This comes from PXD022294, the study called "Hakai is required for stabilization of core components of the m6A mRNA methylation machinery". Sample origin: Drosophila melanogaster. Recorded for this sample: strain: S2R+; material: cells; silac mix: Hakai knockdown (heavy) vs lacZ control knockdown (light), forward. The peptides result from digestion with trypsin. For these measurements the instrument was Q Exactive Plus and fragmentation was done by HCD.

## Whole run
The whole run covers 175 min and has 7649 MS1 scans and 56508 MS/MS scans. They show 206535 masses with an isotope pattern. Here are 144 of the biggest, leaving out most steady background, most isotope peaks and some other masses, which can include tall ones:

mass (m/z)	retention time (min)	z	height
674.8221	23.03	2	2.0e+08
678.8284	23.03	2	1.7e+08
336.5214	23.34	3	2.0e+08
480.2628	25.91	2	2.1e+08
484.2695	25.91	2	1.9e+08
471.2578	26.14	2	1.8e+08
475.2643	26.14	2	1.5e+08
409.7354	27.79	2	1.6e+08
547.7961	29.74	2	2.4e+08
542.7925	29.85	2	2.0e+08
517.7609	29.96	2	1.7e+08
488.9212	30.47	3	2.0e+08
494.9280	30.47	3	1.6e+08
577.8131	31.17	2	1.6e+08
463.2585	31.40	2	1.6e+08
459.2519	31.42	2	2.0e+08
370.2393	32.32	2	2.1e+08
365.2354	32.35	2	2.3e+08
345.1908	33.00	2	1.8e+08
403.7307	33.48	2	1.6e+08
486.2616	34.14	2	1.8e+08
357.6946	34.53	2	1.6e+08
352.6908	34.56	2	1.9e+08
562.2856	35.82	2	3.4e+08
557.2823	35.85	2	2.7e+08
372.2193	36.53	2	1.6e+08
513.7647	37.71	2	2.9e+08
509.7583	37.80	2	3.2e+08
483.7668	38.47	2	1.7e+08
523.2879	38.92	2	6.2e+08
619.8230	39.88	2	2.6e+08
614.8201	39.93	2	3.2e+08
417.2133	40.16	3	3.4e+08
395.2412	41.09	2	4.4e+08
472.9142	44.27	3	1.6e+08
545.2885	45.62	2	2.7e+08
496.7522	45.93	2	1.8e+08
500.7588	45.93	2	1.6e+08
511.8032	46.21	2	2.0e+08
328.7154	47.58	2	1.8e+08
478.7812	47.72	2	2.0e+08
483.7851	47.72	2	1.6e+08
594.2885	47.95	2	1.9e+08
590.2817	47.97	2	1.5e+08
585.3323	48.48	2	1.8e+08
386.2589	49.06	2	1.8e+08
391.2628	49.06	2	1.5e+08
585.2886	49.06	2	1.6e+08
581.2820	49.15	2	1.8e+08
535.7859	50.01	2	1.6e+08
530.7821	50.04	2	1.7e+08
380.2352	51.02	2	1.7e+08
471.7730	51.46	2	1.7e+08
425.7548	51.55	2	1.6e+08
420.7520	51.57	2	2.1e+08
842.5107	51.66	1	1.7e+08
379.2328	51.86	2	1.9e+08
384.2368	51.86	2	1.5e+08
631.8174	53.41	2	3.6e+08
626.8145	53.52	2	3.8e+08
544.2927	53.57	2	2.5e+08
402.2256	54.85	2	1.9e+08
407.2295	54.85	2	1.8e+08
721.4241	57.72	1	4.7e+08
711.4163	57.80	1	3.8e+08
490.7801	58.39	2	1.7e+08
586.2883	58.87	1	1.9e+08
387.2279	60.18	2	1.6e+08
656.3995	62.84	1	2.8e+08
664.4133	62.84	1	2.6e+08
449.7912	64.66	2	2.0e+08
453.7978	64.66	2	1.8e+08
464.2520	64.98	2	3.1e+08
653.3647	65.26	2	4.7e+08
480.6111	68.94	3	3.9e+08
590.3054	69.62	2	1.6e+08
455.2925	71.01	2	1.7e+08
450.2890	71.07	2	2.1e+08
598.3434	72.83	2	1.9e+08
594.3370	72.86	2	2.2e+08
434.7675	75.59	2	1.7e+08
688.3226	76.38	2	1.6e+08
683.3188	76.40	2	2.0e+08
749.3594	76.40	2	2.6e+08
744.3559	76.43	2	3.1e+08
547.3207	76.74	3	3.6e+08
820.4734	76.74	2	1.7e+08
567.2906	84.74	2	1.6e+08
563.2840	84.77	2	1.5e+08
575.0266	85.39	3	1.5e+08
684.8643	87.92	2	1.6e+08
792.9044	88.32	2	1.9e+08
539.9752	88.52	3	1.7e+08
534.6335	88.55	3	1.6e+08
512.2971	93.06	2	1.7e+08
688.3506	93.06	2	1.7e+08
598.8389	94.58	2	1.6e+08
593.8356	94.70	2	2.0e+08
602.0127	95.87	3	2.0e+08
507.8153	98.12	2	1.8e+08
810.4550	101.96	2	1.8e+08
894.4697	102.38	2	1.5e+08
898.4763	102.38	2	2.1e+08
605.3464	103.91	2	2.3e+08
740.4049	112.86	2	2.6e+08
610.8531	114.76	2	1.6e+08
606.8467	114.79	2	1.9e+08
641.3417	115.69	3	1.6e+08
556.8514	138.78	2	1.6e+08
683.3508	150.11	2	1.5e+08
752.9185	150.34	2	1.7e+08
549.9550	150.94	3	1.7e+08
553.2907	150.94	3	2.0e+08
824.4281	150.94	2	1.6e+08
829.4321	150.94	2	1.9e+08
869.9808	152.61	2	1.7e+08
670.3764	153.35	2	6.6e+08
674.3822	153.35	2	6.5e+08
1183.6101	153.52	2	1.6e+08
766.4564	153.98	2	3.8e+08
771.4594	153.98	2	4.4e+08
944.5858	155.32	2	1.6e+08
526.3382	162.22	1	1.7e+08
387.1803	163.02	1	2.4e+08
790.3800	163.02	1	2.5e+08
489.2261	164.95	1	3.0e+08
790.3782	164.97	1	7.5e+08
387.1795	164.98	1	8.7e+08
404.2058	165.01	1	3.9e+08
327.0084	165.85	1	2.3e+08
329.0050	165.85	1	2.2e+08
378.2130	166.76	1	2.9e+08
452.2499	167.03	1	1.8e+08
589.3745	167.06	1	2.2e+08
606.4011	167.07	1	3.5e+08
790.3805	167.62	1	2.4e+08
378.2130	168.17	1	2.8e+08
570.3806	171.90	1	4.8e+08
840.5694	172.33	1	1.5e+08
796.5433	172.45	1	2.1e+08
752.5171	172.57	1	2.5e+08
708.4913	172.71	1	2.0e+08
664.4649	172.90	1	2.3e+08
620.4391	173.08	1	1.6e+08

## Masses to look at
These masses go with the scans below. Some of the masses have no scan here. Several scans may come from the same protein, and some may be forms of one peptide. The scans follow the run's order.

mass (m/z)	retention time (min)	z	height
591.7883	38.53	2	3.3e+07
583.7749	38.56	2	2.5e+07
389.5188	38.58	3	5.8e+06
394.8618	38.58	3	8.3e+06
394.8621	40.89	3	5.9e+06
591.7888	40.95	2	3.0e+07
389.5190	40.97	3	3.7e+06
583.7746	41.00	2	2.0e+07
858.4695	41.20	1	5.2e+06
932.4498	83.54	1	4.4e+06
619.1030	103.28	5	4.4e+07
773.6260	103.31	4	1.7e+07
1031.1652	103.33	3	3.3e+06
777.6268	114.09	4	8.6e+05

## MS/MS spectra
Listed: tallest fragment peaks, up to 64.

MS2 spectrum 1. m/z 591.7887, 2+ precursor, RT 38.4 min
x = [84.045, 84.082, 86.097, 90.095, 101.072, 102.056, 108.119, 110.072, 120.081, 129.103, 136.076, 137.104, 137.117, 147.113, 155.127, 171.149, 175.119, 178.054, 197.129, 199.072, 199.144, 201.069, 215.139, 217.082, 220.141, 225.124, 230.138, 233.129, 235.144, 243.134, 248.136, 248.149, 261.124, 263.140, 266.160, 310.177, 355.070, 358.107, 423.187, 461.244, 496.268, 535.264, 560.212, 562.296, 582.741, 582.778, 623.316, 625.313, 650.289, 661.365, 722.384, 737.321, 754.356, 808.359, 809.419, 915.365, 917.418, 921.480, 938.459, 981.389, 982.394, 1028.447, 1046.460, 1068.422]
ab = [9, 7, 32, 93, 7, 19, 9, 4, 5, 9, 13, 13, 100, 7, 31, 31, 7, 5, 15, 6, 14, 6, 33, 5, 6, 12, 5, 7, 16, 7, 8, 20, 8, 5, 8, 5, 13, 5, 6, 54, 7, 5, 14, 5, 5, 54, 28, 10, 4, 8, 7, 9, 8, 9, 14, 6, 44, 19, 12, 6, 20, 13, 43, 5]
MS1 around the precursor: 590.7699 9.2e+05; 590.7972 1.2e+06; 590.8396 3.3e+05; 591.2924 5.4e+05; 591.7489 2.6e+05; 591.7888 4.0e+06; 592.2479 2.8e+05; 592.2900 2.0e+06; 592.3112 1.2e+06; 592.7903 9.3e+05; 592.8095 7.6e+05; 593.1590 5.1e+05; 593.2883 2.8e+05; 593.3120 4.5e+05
Peptide call: K(+8)EYEEC(nem)IK(+8)
Certainty: very strong, 99%
Other possibilities: nothing close
Source protein: Stress-induced-phosphoprotein 1 (Stip1, Q9VPN5)
Peak assignments: 84.045: immonium E-H2O | 86.097: immonium L/I | 102.056: immonium E | 136.076: immonium Y | 137.117: y1-H2O | 155.127: y1 | 248.149: b2-H2O | 266.160: b2 | 496.268: y3 | 582.778: p-H2O^2 | 625.313: y4 | 737.321: y5-NH3 | 754.356: y5 | 915.365: b6 | 917.418: y6 | 1028.447: b7 | 1046.460: y7

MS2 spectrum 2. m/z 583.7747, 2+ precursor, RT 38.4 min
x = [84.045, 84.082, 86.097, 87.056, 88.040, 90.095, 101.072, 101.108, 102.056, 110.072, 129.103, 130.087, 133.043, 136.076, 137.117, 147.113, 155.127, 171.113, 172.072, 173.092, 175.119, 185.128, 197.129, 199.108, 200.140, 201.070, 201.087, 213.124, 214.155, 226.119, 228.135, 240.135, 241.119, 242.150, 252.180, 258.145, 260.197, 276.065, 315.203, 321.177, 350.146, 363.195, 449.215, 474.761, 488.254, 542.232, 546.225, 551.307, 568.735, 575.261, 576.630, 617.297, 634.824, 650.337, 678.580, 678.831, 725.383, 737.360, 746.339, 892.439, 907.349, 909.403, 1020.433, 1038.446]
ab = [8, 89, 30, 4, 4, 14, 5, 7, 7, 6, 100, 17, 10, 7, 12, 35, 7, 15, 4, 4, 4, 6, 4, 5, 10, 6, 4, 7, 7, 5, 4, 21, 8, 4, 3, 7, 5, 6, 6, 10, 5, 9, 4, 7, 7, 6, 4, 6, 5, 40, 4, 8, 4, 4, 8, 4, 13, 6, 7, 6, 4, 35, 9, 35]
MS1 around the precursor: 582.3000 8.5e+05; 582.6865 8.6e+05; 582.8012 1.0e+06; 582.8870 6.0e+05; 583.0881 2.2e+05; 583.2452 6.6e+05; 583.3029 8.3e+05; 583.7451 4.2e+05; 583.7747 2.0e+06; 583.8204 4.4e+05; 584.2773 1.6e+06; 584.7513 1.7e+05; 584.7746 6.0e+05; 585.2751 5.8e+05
Peptide call: KEYEEC(nem)IK
Certainty: very strong, 99%
Other possibilities: nothing close
Source protein: Stress-induced-phosphoprotein 1 (Stip1, Q9VPN5)
Peak assignments: 84.045: immonium E-H2O | 84.082: immonium K-NH3 | 86.097: immonium L/I | 101.108: a1 | 102.056: immonium E | 129.103: y1-H2O | 130.087: y1-NH3 | 136.076: immonium Y | 147.113: y1 | 240.135: b2-H2O | 241.119: b2-NH3 | 258.145: b2 | 260.197: y2 | 488.254: y3 | 575.261: p-NH3^2 | 617.297: y4 | 746.339: y5 | 907.349: b6 | 909.403: y6 | 1020.433: b7 | 1038.446: y7

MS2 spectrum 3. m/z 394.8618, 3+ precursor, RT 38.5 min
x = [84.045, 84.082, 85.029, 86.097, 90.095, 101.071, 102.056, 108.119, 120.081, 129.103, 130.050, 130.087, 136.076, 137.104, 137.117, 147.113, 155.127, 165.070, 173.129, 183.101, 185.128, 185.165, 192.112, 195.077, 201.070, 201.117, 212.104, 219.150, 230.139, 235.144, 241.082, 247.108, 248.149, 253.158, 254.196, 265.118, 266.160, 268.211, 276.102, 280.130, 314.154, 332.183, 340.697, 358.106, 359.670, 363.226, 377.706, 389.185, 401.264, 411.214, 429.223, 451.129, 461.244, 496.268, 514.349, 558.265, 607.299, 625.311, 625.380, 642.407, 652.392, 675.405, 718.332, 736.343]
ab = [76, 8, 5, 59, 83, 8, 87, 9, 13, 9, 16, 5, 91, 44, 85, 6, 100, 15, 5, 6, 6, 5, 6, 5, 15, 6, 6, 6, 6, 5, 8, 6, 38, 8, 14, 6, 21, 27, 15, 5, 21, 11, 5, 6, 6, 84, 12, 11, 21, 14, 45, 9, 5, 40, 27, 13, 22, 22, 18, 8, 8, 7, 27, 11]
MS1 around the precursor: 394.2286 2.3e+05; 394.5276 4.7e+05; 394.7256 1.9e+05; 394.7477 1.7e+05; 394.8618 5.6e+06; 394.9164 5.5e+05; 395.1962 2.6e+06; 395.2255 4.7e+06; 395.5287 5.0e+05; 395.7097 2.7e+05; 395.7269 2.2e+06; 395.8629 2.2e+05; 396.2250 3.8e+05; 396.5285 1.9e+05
The same neutral mass as scan 1, at another charge and at about the same time. Recurring here: scan 1's b2, y1, y3 and y4.
Peptide call: K(+8)EYEEC(nem)IK(+8)
Certainty: very strong, 99%
Other possibilities: nothing close
Source protein: Stress-induced-phosphoprotein 1 (Stip1, Q9VPN5)
Peak assignments: 84.045: immonium E-H2O | 86.097: immonium L/I | 102.056: immonium E | 136.076: immonium Y | 137.117: y1-H2O | 155.127: y1 | 248.149: b2-H2O | 266.160: b2 | 268.211: y2 | 389.185: p-NH3^3 | 411.214: b3-H2O | 429.223: b3 | 496.268: y3 | 558.265: b4 | 607.299: y4-H2O | 625.311: y4 | 736.343: y5-H2O

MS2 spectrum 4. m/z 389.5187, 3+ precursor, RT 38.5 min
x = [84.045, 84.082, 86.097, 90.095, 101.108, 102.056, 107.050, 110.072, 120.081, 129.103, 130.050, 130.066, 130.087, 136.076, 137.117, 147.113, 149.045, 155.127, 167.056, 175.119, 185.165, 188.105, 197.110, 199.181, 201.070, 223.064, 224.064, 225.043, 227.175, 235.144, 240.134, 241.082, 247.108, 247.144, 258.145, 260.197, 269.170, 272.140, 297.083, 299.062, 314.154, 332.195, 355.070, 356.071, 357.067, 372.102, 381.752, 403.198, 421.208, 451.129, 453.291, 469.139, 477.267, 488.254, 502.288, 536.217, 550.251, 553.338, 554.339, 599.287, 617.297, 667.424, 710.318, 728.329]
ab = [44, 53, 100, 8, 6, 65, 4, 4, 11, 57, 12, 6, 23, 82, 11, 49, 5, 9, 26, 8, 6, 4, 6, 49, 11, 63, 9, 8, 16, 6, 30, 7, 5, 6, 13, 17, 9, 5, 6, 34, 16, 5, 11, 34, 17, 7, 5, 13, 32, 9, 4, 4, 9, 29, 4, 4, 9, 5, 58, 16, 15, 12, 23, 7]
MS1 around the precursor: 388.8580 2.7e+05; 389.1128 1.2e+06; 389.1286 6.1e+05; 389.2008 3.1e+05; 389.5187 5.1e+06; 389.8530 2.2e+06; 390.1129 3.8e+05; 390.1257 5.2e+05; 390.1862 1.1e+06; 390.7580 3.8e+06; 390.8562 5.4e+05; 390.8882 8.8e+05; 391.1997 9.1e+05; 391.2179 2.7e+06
Same neutral mass as scan 2, at another charge and at about the same time. Recurring here: scan 2's b2, y1, y2, y3 and y4.
Peptide call: KEYEEC(nem)IK
Certainty: very strong, 99%
Other possibilities: nothing close
Source protein: Stress-induced-phosphoprotein 1 (Stip1, Q9VPN5)
Peak assignments: 84.045: immonium E-H2O | 84.082: immonium K-NH3 | 86.097: immonium L/I | 101.108: a1 | 102.056: immonium E | 129.103: y1-H2O | 130.087: y1-NH3 | 136.076: immonium Y | 147.113: y1 | 240.134: b2-H2O | 258.145: b2 | 260.197: y2 | 403.198: b3-H2O | 421.208: b3 | 488.254: y3 | 550.251: b4 | 599.287: y4-H2O | 617.297: y4 | 728.329: y5-H2O

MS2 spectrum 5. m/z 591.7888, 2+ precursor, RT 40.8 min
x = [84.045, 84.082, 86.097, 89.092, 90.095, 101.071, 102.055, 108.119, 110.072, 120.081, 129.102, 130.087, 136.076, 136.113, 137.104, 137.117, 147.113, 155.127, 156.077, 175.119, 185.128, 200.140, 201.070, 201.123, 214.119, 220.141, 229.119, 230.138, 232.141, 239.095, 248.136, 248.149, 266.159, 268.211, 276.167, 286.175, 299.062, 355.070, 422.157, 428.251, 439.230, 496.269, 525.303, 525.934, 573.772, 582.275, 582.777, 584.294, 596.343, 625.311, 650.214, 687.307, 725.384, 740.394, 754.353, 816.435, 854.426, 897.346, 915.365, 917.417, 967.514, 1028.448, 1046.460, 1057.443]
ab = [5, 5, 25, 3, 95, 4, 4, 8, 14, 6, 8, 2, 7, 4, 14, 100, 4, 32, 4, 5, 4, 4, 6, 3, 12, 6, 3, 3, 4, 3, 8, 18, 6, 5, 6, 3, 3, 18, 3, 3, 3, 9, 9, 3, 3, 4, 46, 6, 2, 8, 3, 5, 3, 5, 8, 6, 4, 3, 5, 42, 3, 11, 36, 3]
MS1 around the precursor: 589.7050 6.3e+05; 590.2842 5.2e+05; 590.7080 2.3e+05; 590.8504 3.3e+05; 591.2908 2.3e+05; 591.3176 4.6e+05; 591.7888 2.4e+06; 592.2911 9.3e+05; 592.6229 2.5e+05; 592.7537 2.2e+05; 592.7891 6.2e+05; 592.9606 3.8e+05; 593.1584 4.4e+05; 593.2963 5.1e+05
The same precursor as scan 1, but 2 min later. Shared peaks include scan 1's b6, b7, y1, y3, y4, y5, y6 and y7.
Peptide call: K(+8)EYEEC(nem)IK(+8)
Certainty: very strong, 99%
Other possibilities: nothing close
Source protein: Stress-induced-phosphoprotein 1 (Stip1, Q9VPN5)
Peak assignments: 84.045: immonium E-H2O | 86.097: immonium L/I | 102.055: immonium E | 136.076: immonium Y | 137.117: y1-H2O | 155.127: y1 | 248.149: b2-H2O | 266.159: b2 | 268.211: y2 | 422.157: internal-EYE | 496.269: y3 | 582.777: p-H2O^2 | 625.311: y4 | 650.214: internal-YEEC(nem) | 687.307: b5 | 754.353: y5 | 897.346: b6-H2O | 915.365: b6 | 917.417: y6 | 1028.448: b7 | 1046.460: y7

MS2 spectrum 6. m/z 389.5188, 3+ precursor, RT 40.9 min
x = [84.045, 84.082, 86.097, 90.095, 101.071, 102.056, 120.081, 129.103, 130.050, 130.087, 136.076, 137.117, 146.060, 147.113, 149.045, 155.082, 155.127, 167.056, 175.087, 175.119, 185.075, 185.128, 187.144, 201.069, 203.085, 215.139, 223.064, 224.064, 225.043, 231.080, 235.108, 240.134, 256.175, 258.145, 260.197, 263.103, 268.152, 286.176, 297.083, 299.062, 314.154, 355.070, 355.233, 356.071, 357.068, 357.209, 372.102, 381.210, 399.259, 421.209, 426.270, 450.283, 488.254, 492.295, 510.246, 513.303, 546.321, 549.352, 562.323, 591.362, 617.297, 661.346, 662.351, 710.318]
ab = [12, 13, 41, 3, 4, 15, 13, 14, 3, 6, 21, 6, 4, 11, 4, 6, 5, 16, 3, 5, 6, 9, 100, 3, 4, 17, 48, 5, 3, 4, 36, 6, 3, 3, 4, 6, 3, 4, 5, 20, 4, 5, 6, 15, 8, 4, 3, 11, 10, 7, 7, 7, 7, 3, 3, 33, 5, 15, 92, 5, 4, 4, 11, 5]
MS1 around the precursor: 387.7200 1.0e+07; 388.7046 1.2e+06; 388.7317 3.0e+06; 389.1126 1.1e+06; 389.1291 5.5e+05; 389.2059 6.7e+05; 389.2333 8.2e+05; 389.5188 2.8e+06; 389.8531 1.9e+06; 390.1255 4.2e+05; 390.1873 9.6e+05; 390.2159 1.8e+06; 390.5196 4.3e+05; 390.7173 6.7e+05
The same neutral mass as scan 2, in a different charge state, but 2 min later. Shared peaks include that scan's b2, y1, y2, y3 and y4.
Peptide call: KEYEEC(nem)IK
Certainty: strong, 90%
Other possibilities: nothing close
Source protein: Stress-induced-phosphoprotein 1 (Stip1, Q9VPN5)
Peak assignments: 84.045: immonium E-H2O | 84.082: immonium K-NH3 | 86.097: immonium L/I | 102.056: immonium E | 129.103: y1-H2O | 130.087: y1-NH3 | 136.076: immonium Y | 147.113: y1 | 240.134: b2-H2O | 258.145: b2 | 260.197: y2 | 421.209: b3 | 488.254: y3 | 617.297: y4

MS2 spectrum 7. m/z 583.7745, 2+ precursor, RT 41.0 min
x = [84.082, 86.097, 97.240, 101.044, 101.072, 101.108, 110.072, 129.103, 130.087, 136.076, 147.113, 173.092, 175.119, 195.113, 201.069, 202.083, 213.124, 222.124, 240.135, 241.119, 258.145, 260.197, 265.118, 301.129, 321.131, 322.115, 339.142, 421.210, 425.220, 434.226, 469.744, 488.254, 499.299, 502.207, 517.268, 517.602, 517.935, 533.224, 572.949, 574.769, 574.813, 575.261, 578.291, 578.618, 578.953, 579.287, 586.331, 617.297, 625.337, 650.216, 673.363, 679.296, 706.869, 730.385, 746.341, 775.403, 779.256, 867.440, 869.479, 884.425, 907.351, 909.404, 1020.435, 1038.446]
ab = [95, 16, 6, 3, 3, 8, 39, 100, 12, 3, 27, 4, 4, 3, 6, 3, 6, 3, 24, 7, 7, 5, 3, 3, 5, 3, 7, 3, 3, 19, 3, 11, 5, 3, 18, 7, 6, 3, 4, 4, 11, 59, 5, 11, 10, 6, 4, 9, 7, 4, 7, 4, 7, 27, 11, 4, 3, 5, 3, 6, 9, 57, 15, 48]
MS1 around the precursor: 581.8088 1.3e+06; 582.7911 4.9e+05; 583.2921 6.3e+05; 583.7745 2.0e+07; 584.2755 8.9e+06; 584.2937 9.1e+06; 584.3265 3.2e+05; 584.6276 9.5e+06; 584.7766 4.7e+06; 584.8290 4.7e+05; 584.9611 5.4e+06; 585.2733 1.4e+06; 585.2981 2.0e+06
Same neutral mass as scan 6, at another charge and at about the same time. The peaks in common include that scan's b2, b3, y1, y2, y3 and y4.
Peptide call: KEYEEC(nem)IK
Certainty: very strong, 99%
Other possibilities: nothing close
Source protein: Stress-induced-phosphoprotein 1 (Stip1, Q9VPN5)
Peak assignments: 84.082: immonium K-NH3 | 86.097: immonium L/I | 101.108: a1 | 129.103: y1-H2O | 130.087: y1-NH3 | 136.076: immonium Y | 147.113: y1 | 240.135: b2-H2O | 241.119: b2-NH3 | 258.145: b2 | 260.197: y2 | 421.210: b3 | 488.254: y3 | 502.207: b7-NH3^2 | 533.224: b4-NH3 | 574.769: p-H2O^2 | 575.261: p-NH3^2 | 617.297: y4 | 650.216: internal-YEEC(nem) | 679.296: b5 | 746.341: y5 | 907.351: b6 | 909.404: y6 | 1020.435: b7 | 1038.446: y7
Probably co-isolated: SNHYTPLAHGSSPLNR [z=3] - 175.119: y1 | 202.083: b2 | 339.142: b3 | 499.299: y4 | 586.331: y5 | 673.363: y6 | 730.385: y7 | 867.440: y8 | 884.425: b8

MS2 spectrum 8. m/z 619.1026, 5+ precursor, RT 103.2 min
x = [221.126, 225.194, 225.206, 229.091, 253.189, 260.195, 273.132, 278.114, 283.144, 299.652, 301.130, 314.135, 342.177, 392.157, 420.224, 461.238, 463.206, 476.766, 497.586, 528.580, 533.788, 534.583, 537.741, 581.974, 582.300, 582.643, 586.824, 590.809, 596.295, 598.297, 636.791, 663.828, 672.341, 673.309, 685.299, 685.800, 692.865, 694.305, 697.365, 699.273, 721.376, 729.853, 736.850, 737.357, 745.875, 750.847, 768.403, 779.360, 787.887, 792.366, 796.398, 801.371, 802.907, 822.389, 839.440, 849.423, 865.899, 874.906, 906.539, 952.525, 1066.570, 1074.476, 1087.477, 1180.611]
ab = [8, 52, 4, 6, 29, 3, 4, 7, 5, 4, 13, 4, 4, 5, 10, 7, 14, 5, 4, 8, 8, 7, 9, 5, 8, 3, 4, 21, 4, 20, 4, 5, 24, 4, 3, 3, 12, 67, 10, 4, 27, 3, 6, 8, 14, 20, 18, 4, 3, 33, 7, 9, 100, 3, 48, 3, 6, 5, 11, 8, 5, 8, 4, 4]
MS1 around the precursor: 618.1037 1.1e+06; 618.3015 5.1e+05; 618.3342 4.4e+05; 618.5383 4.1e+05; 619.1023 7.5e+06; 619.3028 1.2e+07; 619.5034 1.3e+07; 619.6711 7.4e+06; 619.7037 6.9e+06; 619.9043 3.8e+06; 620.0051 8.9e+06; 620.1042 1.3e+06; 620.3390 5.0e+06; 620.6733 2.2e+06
Peptide call: HYHAAIEHDPTDITFYNNIAAVHFER(+10)
Certainty: very strong, 99%
Other possibilities: nothing close
Source protein: Stress-induced-phosphoprotein 1 (Stip1, Q9VPN5)
Peak assignments: 229.091: internal-NN | 273.132: a2 | 278.114: internal-YN | 299.652: y4^2 | 301.130: b2 | 314.135: internal-DPT | 342.177: internal-NNI | 392.157: internal-YNN | 420.224: y7^2 | 461.238: y3 | 463.206: b12^3 | 476.766: y8^2 | 497.586: y12^3 | 533.788: y9^2 | 534.583: b14^3 | 537.741: b9^2 | 582.300: y10-NH3^2 | 590.809: y10^2 | 598.297: y4 | 636.791: b11^2 | 663.828: y11-NH3^2 | 672.341: y11^2 | 685.299: b12-H2O^2 | 685.800: b12-H2O^2 M+1 | 694.305: b12^2 | 697.365: y5 | 737.357: y12-NH3^2 | 745.875: y12^2 | 750.847: b13^2 | 768.403: y6 | 787.887: y13-NH3^2 | 792.366: b14-H2O^2 | 796.398: y13^2 | 801.371: b14^2 | 822.389: b7 | 839.440: y7 | 865.899: b15-H2O^2 | 874.906: b15^2 | 952.525: y8 | 1066.570: y9 | 1074.476: b9 | 1180.611: y10

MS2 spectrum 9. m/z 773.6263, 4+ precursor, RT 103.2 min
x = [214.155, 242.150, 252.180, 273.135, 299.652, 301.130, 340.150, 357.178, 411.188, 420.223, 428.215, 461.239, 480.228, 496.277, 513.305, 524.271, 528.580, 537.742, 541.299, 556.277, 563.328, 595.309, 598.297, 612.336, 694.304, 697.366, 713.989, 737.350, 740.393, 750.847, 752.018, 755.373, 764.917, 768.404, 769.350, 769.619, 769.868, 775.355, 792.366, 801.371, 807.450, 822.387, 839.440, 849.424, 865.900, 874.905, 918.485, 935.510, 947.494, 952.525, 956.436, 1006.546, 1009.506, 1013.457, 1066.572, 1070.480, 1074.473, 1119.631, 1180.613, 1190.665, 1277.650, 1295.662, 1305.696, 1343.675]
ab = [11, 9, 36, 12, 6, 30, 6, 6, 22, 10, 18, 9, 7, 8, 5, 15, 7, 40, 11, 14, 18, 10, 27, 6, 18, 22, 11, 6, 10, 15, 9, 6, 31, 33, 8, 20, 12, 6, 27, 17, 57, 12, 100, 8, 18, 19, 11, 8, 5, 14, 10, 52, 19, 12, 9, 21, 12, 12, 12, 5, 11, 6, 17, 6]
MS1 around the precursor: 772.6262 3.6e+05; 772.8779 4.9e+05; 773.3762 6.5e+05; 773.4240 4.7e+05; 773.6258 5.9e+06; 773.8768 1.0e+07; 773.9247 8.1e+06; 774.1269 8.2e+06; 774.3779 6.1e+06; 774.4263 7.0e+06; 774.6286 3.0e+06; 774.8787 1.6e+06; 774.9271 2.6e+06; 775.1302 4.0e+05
The same neutral mass as scan 8, in a different charge state and at about the same time. Recurring here: that scan's y4^2, y5, y6, y7, y7^2, y8, y9 and y10.
Peptide call: HYHAAIEHDPTDITFYNNIAAVHFER(+10)
Certainty: very strong, 99%
Other possibilities: nothing close
Source protein: Stress-induced-phosphoprotein 1 (Stip1, Q9VPN5)
Peak assignments: 242.150: internal-AAV | 273.135: a2 | 299.652: y4^2 | 301.130: b2 | 420.223: y7^2 | 461.239: y3 | 480.228: b8^2 | 537.742: b9^2 | 598.297: y4 | 694.304: b12^2 | 697.366: y5 | 713.989: b18^3 | 750.847: b13^2 | 768.404: y6 | 792.366: b14-H2O^2 | 801.371: b14^2 | 822.387: b7 | 839.440: y7 | 865.900: b15-H2O^2 | 874.905: b15^2 | 952.525: y8 | 956.436: b16^2 | 1009.506: y17^2 | 1013.457: b17^2 | 1066.572: y9 | 1070.480: b18^2 | 1074.473: b9 | 1180.613: y10 | 1343.675: y11

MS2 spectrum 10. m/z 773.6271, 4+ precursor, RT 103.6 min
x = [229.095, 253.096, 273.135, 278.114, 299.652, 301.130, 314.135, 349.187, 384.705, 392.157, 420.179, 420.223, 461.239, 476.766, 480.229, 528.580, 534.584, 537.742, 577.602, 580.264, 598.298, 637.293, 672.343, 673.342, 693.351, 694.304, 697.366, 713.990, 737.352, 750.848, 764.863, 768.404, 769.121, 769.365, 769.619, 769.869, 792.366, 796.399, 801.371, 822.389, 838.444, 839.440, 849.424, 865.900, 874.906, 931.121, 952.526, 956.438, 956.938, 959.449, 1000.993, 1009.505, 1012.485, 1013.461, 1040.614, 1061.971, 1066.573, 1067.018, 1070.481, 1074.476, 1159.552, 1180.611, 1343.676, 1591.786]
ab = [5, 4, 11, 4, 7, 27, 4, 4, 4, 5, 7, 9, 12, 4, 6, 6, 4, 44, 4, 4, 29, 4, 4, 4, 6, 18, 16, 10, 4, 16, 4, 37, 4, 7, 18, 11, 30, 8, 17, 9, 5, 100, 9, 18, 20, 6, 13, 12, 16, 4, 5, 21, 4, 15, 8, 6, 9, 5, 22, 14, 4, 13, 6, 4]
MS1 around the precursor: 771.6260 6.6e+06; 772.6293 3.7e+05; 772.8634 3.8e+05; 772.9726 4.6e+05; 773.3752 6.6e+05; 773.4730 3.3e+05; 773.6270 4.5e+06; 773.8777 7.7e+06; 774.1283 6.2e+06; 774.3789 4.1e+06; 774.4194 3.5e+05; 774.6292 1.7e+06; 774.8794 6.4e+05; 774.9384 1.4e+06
The same neutral mass as scan 8, at another charge and at about the same time. Shared peaks include scan 8's y7, y7^2, y8, y8^2, y9, y10, y11^2 and y13^2.
Peptide call: HYHAAIEHDPTDITFYNNIAAVHFER(+10)
Certainty: very strong, 99%
Other possibilities: nothing close
Source protein: Stress-induced-phosphoprotein 1 (Stip1, Q9VPN5)
Peak assignments: 229.095: internal-NN | 253.096: internal-HD | 273.135: a2 | 278.114: internal-YN | 299.652: y4^2 | 301.130: b2 | 314.135: internal-DPT | 349.187: y5^2 | 384.705: y6^2 | 392.157: internal-YNN | 420.179: b3-H2O | 420.223: y7^2 | 461.239: y3 | 476.766: y8^2 | 480.229: b8^2 | 534.584: b14^3 | 537.742: b9^2 | 580.264: b5 | 598.298: y4 | 672.343: y11^2 | 673.342: y17^3 | 693.351: b6 | 694.304: b12^2 | 697.366: y5 | 713.990: b18^3 | 750.848: b13^2 | 768.404: y6 | 769.121: p-H2O^4 | 769.365: p-NH3^4 | 769.619: p-NH3^4 M+1 | 769.869: p-NH3^4 M+2 | 792.366: b14-H2O^2 | 796.399: y13^2 | 801.371: b14^2 | 822.389: b7 | 839.440: y7 | 865.900: b15-H2O^2 | 874.906: b15^2 | 931.121: y24^3 | 952.526: y8 | 956.438: b16^2 | 956.938: b16^2 M+1 | 959.449: b8 | 1000.993: y17-NH3^2 | 1009.505: y17^2 | 1013.461: b17^2 | 1061.971: b18-NH3^2 | 1066.573: y9 | 1067.018: y18^2 | 1070.481: b18^2 | 1074.476: b9 | 1180.611: y10 | 1343.676: y11 | 1591.786: y13

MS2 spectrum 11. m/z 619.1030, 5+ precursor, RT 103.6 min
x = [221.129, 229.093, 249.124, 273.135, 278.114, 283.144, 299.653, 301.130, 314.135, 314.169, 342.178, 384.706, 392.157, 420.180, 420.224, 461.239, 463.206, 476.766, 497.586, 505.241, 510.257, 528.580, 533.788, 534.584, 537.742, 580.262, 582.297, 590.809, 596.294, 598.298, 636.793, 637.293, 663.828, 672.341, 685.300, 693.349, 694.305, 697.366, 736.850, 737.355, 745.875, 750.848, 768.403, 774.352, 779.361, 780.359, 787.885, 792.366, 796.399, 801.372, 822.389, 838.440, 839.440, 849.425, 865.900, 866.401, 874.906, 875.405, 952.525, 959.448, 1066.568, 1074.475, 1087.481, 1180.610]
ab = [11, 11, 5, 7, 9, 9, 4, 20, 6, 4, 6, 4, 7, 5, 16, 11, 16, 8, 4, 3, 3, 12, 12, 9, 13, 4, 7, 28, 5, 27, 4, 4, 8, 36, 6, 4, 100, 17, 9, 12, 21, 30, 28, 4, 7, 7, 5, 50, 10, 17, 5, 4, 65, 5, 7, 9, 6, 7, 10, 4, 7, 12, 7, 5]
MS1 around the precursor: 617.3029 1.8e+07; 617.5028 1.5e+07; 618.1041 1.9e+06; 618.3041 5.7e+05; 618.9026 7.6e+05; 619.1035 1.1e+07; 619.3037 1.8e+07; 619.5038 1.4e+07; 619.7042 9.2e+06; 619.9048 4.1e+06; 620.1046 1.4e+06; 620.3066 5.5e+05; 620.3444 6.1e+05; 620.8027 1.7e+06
Same neutral mass as scan 10, at another charge and at about the same time. Shared peaks include that scan's y7, y7^2, y8, y8^2, y9, y10, y11^2 and y13^2.
Peptide call: HYHAAIEHDPTDITFYNNIAAVHFER(+10)
Certainty: very strong, 99%
Other possibilities: nothing close
Source protein: Stress-induced-phosphoprotein 1 (Stip1, Q9VPN5)
Peak assignments: 221.129: internal-TF-CO | 229.093: internal-NN | 249.124: internal-TF | 273.135: a2 | 278.114: internal-YN | 299.653: y4^2 | 301.130: b2 | 314.135: internal-DPT | 314.169: y2 | 342.178: internal-NNI | 384.706: y6^2 | 392.157: internal-YNN | 420.180: b3-H2O | 420.224: y7^2 | 461.239: y3 | 463.206: b12^3 | 476.766: y8^2 | 497.586: y12^3 | 505.241: internal-YNNI | 533.788: y9^2 | 534.584: b14^3 | 537.742: b9^2 | 580.262: b5 | 582.297: y10-NH3^2 | 590.809: y10^2 | 598.298: y4 | 636.793: b11^2 | 637.293: b11^2 M+1 | 663.828: y11-NH3^2 | 672.341: y11^2 | 685.300: b12-H2O^2 | 693.349: b6 | 694.305: b12^2 | 697.366: y5 | 737.355: y12-NH3^2 | 745.875: y12^2 | 750.848: b13^2 | 768.403: y6 | 787.885: y13-NH3^2 | 792.366: b14-H2O^2 | 796.399: y13^2 | 801.372: b14^2 | 822.389: b7 | 839.440: y7 | 865.900: b15-H2O^2 | 866.401: b15-H2O^2 M+1 | 874.906: b15^2 | 875.405: b15^2 M+1 | 952.525: y8 | 959.448: b8 | 1066.568: y9 | 1074.475: b9 | 1180.610: y10

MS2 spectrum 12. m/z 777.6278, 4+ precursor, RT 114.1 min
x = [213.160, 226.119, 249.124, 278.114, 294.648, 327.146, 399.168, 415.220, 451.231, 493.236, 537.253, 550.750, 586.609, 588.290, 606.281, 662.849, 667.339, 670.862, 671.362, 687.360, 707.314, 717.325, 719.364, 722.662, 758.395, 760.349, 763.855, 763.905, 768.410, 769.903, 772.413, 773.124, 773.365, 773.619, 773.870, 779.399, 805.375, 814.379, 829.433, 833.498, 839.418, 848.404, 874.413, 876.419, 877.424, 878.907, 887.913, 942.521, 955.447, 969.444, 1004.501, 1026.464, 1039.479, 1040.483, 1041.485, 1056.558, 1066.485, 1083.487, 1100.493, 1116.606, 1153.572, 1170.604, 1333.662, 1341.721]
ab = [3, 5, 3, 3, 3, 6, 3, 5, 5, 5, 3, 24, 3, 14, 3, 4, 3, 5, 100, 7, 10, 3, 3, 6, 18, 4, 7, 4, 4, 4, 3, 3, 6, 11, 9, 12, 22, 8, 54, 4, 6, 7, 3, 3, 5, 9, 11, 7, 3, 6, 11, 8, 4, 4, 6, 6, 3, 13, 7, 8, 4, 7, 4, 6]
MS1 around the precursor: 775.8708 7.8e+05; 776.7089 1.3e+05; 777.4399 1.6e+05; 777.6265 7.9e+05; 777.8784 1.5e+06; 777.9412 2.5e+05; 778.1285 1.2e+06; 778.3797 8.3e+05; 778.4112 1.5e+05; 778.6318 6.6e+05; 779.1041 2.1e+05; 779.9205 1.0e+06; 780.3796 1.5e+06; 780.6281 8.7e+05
Peptide call: (+26)-HYHAAIEHDPTDITFYNNIAAVHFER
Certainty: weak, 60%
Other possibilities: none of these (weak, 40%)
Source protein: Stress-induced-phosphoprotein 1 (Stip1, Q9VPN5), if the peptide is right
Peak assignments: 226.119: y3^2 | 249.124: internal-TF | 278.114: internal-YN | 294.648: y4^2 | 327.146: b2 | 415.220: y7^2 | 451.231: y3 | 493.236: b8^2 | 550.750: b9^2 | 588.290: y4 | 606.281: b5 | 667.339: y11^2 | 687.360: y5 | 707.314: b12^2 | 719.364: b6 | 722.662: b18^3 | 758.395: y6 | 763.855: b13^2 | 773.124: p-H2O^4 | 773.365: p-NH3^4 | 773.619: p-NH3^4 M+1 | 773.870: p-NH3^4 M+2 | 805.375: b14-H2O^2 | 814.379: b14^2 | 829.433: y7 | 839.418: y14-NH3^2 | 848.404: b7 | 878.907: b15-H2O^2 | 887.913: b15^2 | 942.521: y8 | 969.444: b16^2 | 1004.501: y17^2 | 1026.464: b17^2 | 1056.558: y9 | 1083.487: b18^2 | 1100.493: b9 | 1153.572: y10-NH3 | 1170.604: y10 | 1333.662: y11

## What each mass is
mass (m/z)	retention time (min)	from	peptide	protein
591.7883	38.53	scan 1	K(+8)EYEEC(nem)IK(+8)	Stip1
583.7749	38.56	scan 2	KEYEEC(nem)IK	Stip1
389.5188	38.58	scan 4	KEYEEC(nem)IK	Stip1
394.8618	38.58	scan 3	K(+8)EYEEC(nem)IK(+8)	Stip1
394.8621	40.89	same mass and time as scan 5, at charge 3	K(+8)EYEEC(nem)IK(+8)	Stip1
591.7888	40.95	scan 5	K(+8)EYEEC(nem)IK(+8)	Stip1
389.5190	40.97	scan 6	KEYEEC(nem)IK	Stip1
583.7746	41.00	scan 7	KEYEEC(nem)IK	Stip1
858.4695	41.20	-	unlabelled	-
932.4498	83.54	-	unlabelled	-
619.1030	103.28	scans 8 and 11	HYHAAIEHDPTDITFYNNIAAVHFER(+10)	Stip1
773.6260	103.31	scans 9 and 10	HYHAAIEHDPTDITFYNNIAAVHFER(+10)	Stip1
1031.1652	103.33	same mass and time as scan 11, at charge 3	HYHAAIEHDPTDITFYNNIAAVHFER(+10)	Stip1
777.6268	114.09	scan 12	(+26)-HYHAAIEHDPTDITFYNNIAAVHFER (uncertain)	Stip1, if the peptide is right

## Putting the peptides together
- Scans 1, 2, 3, 4, 5, 6, 7, 8, 9, 10 and 11: 2 peptides of Stress-induced-phosphoprotein 1 (Stip1, Q9VPN5). These scans cover residues 197-230 of its 490 residues. Scan 12 may belong here too.